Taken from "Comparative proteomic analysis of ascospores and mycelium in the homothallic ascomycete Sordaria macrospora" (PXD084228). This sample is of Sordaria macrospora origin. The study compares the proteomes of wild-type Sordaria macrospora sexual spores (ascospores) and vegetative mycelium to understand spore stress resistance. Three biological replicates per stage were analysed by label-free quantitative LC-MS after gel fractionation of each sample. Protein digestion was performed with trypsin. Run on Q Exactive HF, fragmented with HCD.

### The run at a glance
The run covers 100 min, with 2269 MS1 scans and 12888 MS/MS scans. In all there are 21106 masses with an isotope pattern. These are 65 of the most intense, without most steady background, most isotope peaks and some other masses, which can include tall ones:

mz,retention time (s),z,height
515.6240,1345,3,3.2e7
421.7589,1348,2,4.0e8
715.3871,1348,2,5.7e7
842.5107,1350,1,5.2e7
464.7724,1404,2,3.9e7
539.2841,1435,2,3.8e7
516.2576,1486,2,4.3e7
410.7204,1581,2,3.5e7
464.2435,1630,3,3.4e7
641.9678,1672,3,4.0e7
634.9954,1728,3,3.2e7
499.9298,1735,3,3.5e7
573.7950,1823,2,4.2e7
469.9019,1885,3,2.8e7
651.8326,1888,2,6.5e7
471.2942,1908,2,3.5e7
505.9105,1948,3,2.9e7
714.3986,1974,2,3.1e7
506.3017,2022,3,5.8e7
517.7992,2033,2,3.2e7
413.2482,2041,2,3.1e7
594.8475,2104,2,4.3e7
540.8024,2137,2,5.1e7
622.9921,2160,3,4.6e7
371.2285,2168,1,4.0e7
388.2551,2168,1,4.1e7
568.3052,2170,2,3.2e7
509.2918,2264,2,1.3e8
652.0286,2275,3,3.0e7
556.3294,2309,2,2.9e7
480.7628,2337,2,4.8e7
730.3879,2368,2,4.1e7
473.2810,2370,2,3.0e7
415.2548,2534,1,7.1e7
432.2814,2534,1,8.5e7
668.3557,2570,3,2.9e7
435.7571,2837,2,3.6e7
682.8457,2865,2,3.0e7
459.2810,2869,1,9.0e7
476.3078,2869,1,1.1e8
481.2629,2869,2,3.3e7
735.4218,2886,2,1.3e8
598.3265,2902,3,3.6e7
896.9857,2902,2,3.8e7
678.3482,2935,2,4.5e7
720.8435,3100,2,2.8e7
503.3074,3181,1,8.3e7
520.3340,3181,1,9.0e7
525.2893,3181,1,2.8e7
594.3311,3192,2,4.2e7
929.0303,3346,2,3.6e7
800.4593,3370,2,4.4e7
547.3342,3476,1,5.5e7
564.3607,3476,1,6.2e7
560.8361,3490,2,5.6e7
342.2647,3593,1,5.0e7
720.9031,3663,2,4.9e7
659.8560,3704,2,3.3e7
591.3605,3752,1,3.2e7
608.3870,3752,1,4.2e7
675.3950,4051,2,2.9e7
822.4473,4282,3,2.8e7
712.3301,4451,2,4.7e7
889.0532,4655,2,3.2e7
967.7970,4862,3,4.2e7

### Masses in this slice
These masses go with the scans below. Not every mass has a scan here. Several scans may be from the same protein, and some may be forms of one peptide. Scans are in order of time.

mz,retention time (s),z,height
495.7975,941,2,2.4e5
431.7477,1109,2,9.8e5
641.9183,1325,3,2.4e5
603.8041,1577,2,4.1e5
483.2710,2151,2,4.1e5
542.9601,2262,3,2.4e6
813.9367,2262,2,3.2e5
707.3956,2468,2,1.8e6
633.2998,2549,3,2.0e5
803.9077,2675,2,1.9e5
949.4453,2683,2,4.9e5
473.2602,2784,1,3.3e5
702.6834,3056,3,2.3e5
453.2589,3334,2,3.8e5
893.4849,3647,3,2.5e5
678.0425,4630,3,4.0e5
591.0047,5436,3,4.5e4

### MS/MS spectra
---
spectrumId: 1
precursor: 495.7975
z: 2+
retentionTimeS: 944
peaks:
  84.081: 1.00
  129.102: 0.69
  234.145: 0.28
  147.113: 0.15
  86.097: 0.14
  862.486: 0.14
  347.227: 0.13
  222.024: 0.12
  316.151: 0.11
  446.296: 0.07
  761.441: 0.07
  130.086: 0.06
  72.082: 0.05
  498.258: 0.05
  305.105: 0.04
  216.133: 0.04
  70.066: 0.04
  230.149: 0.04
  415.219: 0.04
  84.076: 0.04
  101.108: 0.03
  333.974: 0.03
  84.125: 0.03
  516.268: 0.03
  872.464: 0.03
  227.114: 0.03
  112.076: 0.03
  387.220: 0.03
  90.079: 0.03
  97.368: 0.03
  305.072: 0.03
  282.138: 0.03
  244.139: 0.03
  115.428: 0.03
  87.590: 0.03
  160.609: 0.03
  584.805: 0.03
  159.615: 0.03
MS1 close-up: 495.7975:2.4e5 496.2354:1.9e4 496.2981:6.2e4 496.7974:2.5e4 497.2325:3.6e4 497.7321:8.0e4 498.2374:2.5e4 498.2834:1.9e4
Fragment annotation: 147.113 y1, 234.145 y2, 347.227 y3, 446.296 y4, 761.441 y7, 862.486 y8, 230.149 b2, 129.102 y1-H2O, 130.086 y1-NH3, 216.133 y2-H2O, 101.108 a1, 316.151 int. VTD, 415.219 int. VTDV, 72.082 imm V, 84.081 imm K-NH3, 86.097 imm L/I
Best hit: KTVTDVISK, 99%

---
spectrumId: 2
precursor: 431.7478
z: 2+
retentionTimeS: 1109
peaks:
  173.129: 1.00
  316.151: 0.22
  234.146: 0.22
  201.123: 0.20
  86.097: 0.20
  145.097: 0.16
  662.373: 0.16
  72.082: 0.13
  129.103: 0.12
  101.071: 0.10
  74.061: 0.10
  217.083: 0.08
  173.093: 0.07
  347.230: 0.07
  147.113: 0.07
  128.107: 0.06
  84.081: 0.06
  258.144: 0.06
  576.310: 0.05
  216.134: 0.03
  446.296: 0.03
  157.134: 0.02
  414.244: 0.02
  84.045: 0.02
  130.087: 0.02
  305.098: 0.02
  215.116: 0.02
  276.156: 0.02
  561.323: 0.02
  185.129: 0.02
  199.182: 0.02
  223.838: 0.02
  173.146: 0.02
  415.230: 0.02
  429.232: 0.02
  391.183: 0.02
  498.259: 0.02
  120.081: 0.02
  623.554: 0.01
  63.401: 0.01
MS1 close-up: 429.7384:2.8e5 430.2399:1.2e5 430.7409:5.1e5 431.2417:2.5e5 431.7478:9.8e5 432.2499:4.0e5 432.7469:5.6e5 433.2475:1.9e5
Against scan 1, this peptide measures about 128.10 Da lighter. The peaks in common include scan 1's y1, y2, y3 and y4.
Fragment annotation: 147.113 y1, 234.146 y2, 347.230 y3, 446.296 y4, 561.323 y5, 662.373 y6, 201.123 b2, 129.103 y1-H2O, 130.087 y1-NH3, 216.134 y2-H2O, 498.259 b5-H2O, 74.061 a1, 173.129 a2, 217.083 int. TD, 316.151 int. VTD, 429.232 int. TDVI, 72.082 imm V, 84.081 imm K-NH3, 86.097 imm L/I
Best hit: TVTDVISK, 99%

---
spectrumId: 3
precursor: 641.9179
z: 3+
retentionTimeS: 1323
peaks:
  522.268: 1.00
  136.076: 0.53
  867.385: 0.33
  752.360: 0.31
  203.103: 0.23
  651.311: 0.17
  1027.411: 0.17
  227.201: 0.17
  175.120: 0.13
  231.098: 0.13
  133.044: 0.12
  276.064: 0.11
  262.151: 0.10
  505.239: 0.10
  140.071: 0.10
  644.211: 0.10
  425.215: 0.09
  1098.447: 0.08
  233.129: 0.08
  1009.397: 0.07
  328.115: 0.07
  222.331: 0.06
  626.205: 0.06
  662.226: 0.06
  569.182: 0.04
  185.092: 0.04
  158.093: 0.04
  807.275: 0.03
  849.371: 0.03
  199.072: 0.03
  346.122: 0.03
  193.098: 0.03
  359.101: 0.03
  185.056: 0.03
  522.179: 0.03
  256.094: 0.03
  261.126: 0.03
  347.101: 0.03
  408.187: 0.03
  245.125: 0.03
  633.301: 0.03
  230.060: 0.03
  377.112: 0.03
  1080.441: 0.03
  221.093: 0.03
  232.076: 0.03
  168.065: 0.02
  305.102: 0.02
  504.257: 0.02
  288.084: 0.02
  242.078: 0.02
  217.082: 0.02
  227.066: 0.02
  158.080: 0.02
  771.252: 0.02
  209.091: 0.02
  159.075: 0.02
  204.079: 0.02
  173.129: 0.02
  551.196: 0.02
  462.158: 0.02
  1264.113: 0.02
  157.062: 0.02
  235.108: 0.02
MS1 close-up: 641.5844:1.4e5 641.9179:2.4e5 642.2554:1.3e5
Fragment annotation: 175.120 y1, 262.151 y2, 425.215 y3, 522.268 y4, 651.311 y5, 752.360 y6, 867.385 y7, 1027.411 y8, 1098.447 y9, 231.098 b2, 346.122 b3, 662.226 b7, 158.093 y1-NH3, 245.125 y2-NH3, 408.187 y3-NH3, 504.257 y4-H2O, 505.239 y4-NH3, 633.301 y5-H2O, 849.371 y7-H2O, 1009.397 y8-H2O, 1080.441 y9-H2O, 328.115 b3-H2O, 644.211 b7-H2O, 807.275 b8-H2O, 203.103 a2, 193.098 int. GY-CO, 199.072 int. DT-H2O, 204.079 int. AC[+57.0215]-CO, 217.082 int. DT, 221.093 int. GY, 232.076 int. AC[+57.0215], 233.129 int. PY-CO, 235.108 int. YA, 261.126 int. PY, 276.064 int. C[+57.0215]D, 288.084 int. DDG, 347.101 int. AC[+57.0215]D, 359.101 int. C[+57.0215]DT-H2O, 377.112 int. C[+57.0215]DT, 133.044 imm C(cam), 136.076 imm Y
Best hit: TEDDGSGYAC[+57.0215]DTEPYSR picked at isotope +1, 99%

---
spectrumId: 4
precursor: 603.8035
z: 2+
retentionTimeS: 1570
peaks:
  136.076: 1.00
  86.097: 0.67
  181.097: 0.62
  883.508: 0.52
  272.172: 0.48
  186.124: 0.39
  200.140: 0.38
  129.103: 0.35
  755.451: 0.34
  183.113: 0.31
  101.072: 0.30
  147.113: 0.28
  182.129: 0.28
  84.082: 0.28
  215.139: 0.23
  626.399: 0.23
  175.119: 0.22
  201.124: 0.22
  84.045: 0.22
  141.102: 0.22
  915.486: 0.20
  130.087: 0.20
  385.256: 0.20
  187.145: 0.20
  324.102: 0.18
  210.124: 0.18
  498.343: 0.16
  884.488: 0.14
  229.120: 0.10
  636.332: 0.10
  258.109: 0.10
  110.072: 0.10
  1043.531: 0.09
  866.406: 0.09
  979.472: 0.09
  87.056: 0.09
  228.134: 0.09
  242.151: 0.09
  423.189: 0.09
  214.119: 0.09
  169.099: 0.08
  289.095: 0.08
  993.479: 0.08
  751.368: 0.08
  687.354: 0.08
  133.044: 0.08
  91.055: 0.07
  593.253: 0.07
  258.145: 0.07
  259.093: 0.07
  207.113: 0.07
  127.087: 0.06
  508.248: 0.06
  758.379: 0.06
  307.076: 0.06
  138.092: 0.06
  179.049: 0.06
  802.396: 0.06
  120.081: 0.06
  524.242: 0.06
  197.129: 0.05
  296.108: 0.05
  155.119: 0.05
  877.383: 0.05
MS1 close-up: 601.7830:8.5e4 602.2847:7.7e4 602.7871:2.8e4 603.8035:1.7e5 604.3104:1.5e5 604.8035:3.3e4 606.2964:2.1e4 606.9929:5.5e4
Fragment annotation: 175.119 y1, 272.172 y2, 385.256 y3, 498.343 y4, 626.399 y5, 883.508 y7, 1043.531 y8, 324.102 b2, 296.108 a2, 84.045 imm E-H2O, 86.097 imm L/I, 101.072 imm Q, 133.044 imm C(cam), 136.076 imm Y
Best hit: YC[+57.0215]QEQLLPR, 99%

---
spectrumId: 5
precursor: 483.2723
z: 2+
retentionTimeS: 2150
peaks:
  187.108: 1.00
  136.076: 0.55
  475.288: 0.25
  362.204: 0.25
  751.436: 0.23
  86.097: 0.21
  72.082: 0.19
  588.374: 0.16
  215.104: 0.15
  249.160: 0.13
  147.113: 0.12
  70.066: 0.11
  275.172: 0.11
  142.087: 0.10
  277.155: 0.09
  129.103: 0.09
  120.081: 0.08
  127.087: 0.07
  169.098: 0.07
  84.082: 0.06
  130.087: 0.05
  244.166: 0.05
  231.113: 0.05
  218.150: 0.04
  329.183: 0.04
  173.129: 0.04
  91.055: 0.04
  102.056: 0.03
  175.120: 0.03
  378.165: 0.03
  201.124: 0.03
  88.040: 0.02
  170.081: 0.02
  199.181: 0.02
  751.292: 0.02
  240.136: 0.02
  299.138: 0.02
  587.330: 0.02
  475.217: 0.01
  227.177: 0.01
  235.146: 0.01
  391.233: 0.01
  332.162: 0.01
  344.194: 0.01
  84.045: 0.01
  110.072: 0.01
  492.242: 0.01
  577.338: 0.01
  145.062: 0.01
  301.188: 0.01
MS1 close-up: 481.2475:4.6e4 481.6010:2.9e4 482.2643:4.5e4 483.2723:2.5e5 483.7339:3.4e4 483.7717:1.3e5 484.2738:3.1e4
Fragment annotation: 147.113 y1, 218.150 y2, 275.172 y3, 362.204 y4, 475.288 y5, 588.374 y6, 751.436 y7, 215.104 b2, 378.165 b3, 129.103 y1-H2O, 130.087 y1-NH3, 201.124 y2-NH3, 344.194 y4-H2O, 88.040 a1, 187.108 a2, 145.062 int. SG, 199.181 int. LL-CO, 227.177 int. LL, 249.160 int. YL-CO, 277.155 int. YL, 329.183 int. LSGA, 72.082 imm V, 84.082 imm K-NH3, 86.097 imm L/I, 136.076 imm Y
Best hit: DVYLLSGAK, 99%

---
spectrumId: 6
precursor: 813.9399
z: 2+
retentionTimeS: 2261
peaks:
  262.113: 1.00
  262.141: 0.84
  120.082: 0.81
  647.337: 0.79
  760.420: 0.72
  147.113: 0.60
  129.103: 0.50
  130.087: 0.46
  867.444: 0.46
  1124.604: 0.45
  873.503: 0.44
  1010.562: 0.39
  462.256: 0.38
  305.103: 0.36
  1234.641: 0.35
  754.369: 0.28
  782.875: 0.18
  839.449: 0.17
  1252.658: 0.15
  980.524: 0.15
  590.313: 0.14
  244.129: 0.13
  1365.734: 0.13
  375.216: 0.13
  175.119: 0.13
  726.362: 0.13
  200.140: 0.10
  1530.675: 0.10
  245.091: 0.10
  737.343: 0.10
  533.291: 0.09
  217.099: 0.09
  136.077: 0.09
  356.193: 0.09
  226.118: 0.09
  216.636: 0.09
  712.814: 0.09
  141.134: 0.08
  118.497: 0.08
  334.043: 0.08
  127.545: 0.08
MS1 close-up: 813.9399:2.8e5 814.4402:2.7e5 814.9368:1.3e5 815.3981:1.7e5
Fragment annotation: 147.113 y1, 262.141 y2, 375.216 y3, 462.256 y4, 533.291 y5, 590.313 y6, 647.337 y7, 760.420 y8, 873.503 y9, 1010.562 y10, 1124.604 y11, 262.113 b2, 754.369 b6, 867.444 b7, 980.524 b8, 1252.658 b12, 1365.734 b13, 129.103 y1-H2O, 130.087 y1-NH3, 244.129 y2-H2O, 245.091 b2-NH3, 737.343 b6-NH3, 1234.641 b12-H2O, 839.449 a7, 356.193 int. NLQ, 120.082 imm F
Best hit: FNLQNHLLGGASIDK, 99%

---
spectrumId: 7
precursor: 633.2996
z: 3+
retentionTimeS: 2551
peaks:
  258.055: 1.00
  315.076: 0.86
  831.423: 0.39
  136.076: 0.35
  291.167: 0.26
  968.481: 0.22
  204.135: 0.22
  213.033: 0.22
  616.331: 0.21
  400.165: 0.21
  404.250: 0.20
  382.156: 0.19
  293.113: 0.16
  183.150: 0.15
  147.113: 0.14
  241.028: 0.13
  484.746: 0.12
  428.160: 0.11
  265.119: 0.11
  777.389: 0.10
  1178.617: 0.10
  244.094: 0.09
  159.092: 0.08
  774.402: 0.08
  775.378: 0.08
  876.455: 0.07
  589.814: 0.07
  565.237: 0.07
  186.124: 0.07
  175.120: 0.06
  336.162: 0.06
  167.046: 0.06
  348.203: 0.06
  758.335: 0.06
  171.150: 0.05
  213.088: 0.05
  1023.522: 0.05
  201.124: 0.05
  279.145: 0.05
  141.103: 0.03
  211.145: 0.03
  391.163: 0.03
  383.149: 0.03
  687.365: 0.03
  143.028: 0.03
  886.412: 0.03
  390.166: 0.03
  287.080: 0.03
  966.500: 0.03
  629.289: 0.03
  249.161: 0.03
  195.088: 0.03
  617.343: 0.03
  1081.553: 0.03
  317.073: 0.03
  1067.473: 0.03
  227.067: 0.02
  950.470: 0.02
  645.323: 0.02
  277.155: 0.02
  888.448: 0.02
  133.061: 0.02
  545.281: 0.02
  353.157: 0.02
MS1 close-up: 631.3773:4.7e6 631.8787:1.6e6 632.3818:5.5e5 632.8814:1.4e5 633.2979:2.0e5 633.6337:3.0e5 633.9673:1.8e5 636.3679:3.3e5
Fragment annotation: 147.113 y1, 204.135 y2, 291.167 y3, 404.250 y4, 616.331 y6, 687.365 y7, 774.402 y8, 831.423 y9, 968.481 y10, 484.746 y10^2+, 1178.617 y12, 589.814 y12^2+, 258.055 b2, 315.076 b3, 428.160 b4, 1067.473 b9, 186.124 y2-H2O, 950.470 y10-H2O, 645.323 y13-H2O^2+, 241.028 b2-NH3, 287.080 a3, 400.165 a4, 183.150 int. PI-CO, 195.088 int. HG, 201.124 int. IS, 211.145 int. PI, 213.088 int. PD, 249.161 int. IY-CO, 265.119 int. YE-CO, 277.155 int. IY, 293.113 int. YE, 348.203 int. PIH, 353.157 int. HGSA, 390.166 int. YEP, 136.076 imm Y
Best hit: C[+57.0215]N[-17.0265]GIYEPIHGSAPDISGK, 75%

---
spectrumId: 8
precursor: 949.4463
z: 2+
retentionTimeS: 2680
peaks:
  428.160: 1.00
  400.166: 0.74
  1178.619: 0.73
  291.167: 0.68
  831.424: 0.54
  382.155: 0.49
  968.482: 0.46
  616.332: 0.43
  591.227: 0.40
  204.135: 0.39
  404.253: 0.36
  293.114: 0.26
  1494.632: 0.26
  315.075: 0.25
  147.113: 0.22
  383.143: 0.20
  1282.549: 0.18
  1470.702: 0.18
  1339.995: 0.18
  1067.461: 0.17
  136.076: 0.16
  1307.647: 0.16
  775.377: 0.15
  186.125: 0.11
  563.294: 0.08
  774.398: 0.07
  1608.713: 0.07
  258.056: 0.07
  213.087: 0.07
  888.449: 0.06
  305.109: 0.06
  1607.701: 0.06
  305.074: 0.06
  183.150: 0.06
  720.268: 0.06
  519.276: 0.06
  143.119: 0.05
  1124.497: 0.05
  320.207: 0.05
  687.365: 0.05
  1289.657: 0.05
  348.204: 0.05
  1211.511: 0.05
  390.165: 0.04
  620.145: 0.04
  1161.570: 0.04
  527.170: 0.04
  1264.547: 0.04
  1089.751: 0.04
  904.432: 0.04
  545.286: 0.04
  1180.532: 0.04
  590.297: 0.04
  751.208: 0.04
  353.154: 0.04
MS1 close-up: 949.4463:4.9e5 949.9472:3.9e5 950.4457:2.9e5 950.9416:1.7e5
Fragment annotation: 147.113 y1, 204.135 y2, 291.167 y3, 404.253 y4, 519.276 y5, 616.332 y6, 687.365 y7, 774.398 y8, 831.424 y9, 968.482 y10, 1178.619 y12, 1307.647 y13, 1470.702 y14, 258.056 b2, 315.075 b3, 428.160 b4, 591.227 b5, 720.268 b6, 1067.461 b9, 1124.497 b10, 1211.511 b11, 1282.549 b12, 1494.632 b14, 1607.701 b15, 186.125 y2-H2O, 1161.570 y12-NH3, 1289.657 y13-H2O, 1264.547 b12-H2O, 400.166 a4, 213.087 int. PD, 293.114 int. YE, 348.204 int. PIH, 390.165 int. YEP, 563.294 int. PIHGSA, 136.076 imm Y, 1608.713 b15 13C
Best hit: C[+57.0215]N[-17.0265]GIYEPIHGSAPDISGK, 75%

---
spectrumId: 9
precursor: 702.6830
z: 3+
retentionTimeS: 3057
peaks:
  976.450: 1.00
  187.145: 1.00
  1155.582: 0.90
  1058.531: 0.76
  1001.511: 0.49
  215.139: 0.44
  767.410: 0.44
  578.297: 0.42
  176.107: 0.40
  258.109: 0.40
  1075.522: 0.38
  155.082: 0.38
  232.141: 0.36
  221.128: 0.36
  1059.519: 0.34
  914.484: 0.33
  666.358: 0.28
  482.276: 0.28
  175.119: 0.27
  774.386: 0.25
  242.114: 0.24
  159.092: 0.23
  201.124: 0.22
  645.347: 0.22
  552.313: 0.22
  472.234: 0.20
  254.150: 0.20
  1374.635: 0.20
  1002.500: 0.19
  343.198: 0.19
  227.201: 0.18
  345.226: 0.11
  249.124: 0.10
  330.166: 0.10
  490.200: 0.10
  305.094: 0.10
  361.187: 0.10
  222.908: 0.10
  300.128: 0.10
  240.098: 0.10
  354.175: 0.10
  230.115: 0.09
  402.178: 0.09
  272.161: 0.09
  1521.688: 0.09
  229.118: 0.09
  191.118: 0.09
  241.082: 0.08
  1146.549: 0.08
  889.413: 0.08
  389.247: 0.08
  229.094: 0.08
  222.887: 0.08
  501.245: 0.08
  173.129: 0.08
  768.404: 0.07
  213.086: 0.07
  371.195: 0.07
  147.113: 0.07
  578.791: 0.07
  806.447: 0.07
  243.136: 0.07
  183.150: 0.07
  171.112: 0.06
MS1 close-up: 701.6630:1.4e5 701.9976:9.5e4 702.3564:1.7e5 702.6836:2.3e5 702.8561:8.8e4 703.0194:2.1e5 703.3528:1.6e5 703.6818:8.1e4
Fragment annotation: 175.119 y1, 232.141 y2, 345.226 y3, 482.276 y4, 645.347 y5, 774.386 y6, 889.413 y7, 976.450 y8, 1075.522 y9, 1146.549 y10, 1374.635 y13, 1521.688 y14, 215.139 b2, 343.198 b3, 472.234 b4, 187.145 a2, 229.094 int. GGN, 300.128 int. GGNA, 371.195 int. LQE
Best hit: TLQEIFGGNAVSDEYHIGR, 99%

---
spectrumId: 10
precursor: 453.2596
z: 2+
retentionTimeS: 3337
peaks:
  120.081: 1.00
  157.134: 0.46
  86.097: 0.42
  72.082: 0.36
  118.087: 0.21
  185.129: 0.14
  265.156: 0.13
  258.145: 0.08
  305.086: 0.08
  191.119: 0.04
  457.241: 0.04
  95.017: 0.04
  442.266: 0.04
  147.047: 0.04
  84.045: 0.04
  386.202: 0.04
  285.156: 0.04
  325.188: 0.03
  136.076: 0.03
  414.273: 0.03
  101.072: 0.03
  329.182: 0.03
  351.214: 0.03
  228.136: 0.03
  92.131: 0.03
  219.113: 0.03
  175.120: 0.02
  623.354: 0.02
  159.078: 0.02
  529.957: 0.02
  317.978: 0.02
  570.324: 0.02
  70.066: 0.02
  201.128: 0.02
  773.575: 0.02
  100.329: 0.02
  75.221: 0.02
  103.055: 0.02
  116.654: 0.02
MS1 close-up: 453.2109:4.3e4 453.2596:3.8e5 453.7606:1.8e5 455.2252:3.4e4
Fragment annotation: 118.087 y1, 265.156 y2, 185.129 b2, 442.266 b5, 570.324 b6, 325.188 b4-H2O, 623.354 b7-H2O, 157.134 a2, 414.273 a5, 159.078 int. TG, 191.119 int. AF-CO, 219.113 int. AF, 228.136 int. VQ, 258.145 int. TGV, 285.156 int. GVQ, 386.202 int. TGVQ, 72.082 imm V, 84.045 imm Q-NH3, 86.097 imm L/I, 101.072 imm Q, 120.081 imm F
Best hit: AITGVQAFV, 98%

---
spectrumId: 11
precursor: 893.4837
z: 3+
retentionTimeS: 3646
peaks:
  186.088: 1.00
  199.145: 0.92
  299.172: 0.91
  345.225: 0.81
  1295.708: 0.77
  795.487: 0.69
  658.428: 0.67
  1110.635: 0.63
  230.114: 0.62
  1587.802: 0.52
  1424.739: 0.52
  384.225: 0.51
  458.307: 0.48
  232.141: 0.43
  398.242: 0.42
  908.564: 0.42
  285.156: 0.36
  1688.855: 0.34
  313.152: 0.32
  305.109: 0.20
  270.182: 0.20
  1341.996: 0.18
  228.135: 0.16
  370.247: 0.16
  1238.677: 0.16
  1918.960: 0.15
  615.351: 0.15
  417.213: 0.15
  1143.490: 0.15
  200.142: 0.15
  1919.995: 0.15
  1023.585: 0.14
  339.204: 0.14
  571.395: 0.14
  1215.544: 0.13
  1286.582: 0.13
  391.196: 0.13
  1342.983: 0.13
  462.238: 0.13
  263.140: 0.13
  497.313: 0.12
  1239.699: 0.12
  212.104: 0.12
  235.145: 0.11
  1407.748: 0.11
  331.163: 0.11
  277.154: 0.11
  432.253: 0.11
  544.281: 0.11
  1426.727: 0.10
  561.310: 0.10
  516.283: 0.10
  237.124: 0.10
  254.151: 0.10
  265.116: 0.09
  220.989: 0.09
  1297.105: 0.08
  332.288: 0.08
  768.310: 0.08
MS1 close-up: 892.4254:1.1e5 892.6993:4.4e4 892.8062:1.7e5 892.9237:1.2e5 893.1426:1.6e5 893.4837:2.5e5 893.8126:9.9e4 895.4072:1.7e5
Fragment annotation: 232.141 y2, 345.225 y3, 458.307 y4, 571.395 y5, 658.428 y6, 795.487 y7, 398.242 y7^2+, 908.564 y8, 1023.585 y9, 1110.635 y10, 1238.677 y11, 1295.708 y12, 1424.739 y13, 1587.802 y14, 1688.855 y15, 199.145 b2, 270.182 b3, 384.225 b4, 497.313 b5, 1407.748 y13-NH3, 186.088 int. AN, 200.142 int. NL-CO, 212.104 int. TQ-H2O, 228.135 int. NL, 230.114 int. TQ, 235.145 int. YV-CO, 263.140 int. YV, 277.154 int. LY, 285.156 int. VAN, 299.172 int. ANL, 313.152 int. TQT-H2O, 331.163 int. TQT, 391.196 int. NLY, 462.238 int. ANLY
Best hit: VVANLYVTQTYEGQSDIHSLILGR picked at isotope +2, 95%

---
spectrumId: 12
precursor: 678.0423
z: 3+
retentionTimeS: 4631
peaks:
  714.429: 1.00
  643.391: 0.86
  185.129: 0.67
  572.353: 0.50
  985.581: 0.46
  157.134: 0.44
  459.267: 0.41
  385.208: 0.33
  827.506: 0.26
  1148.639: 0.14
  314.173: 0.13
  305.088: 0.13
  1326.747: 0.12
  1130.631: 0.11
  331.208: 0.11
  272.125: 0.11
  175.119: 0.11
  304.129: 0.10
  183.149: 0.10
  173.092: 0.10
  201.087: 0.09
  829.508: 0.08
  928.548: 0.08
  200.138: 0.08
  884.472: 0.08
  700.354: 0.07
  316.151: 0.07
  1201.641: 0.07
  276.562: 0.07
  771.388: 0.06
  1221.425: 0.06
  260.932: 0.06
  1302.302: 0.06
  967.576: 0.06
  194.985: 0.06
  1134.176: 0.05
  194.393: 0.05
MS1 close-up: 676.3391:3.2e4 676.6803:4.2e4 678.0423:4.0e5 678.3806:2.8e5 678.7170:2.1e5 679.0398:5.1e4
Fragment annotation: 175.119 y1, 331.208 y3, 459.267 y4, 572.353 y5, 643.391 y6, 714.429 y7, 827.506 y8, 928.548 y9, 985.581 y10, 1148.639 y11, 185.129 b2, 314.173 b3, 385.208 b4, 884.472 b9, 967.576 y10-H2O, 1130.631 y11-H2O, 157.134 a2, 173.092 int. AE-CO, 201.087 int. AE, 272.125 int. AEA, 316.151 int. TDV
Best hit: LAEAITDVAYGTLAAIQVGR, 99%

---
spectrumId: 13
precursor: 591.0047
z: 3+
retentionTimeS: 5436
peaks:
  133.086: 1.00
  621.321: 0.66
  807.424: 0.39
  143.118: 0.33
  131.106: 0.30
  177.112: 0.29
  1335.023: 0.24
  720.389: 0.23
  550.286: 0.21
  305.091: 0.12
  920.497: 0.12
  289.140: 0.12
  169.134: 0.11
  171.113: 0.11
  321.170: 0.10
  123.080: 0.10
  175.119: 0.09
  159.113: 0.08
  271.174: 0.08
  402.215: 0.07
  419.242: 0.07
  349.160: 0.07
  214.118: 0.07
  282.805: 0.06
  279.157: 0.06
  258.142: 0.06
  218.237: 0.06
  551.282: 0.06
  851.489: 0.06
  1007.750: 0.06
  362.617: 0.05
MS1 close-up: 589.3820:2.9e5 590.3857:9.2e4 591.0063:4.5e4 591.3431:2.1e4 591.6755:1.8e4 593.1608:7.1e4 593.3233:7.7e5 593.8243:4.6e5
Fragment annotation: 175.119 y1, 419.242 y3, 550.286 y4, 621.321 y5, 720.389 y6, 807.424 y7, 920.497 y8, 171.113 b2, 851.489 b9, 271.174 y2-NH3, 402.215 y3-NH3, 143.118 a2, 214.118 int. VN, 258.142 int. VGT
Best hit: GIVNPVGTILSVAMMLR, 99%

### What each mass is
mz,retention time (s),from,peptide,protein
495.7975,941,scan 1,KTVTDVISK,LEU1
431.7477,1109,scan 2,TVTDVISK,LEU1
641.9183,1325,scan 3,TEDDGSGYAC[+57.0215]DTEPYSR picked at isotope +1,LEU1
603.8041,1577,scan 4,YC[+57.0215]QEQLLPR,glutaryl-CoA dehydrogenase (ETF) (A0A8S9A4F0)
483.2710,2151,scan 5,DVYLLSGAK,glutaryl-CoA dehydrogenase (ETF) (A0A8S9A4F0)
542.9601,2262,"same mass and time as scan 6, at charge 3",FNLQNHLLGGASIDK,LEU1
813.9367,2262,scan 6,FNLQNHLLGGASIDK,LEU1
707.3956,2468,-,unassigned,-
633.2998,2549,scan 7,C[+57.0215]N[-17.0265]GIYEPIHGSAPDISGK (uncertain),"LEU1, if the peptide is right"
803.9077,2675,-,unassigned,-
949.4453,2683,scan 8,C[+57.0215]N[-17.0265]GIYEPIHGSAPDISGK (uncertain),"LEU1, if the peptide is right"
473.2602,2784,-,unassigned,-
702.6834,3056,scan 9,TLQEIFGGNAVSDEYHIGR,glutaryl-CoA dehydrogenase (ETF) (A0A8S9A4F0)
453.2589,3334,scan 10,AITGVQAFV,glutaryl-CoA dehydrogenase (ETF) (A0A8S9A4F0)
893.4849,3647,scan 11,VVANLYVTQTYEGQSDIHSLILGR picked at isotope +2,glutaryl-CoA dehydrogenase (ETF) (A0A8S9A4F0)
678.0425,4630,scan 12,LAEAITDVAYGTLAAIQVGR,glutaryl-CoA dehydrogenase (ETF) (A0A8S9A4F0)
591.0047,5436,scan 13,GIVNPVGTILSVAMMLR,LEU1

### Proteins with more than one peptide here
- Scans 1, 2, 3, 6 and 13: 5 peptides of 3-isopropylmalate dehydrogenase (LEU1, Q6TWC4). These scans cover residues 39-53, 149-165, 205-213 and 300-316 of its 368 residues. Scans 7 and 8 may belong here too.
- Scans 4, 5, 9, 10, 11 and 12: 6 peptides of glutaryl-CoA dehydrogenase (ETF) (SMACR_08739, A0A8S9A4F0). These scans cover residues 71-79, 200-208, 339-358 and 387-438 of its 438 residues.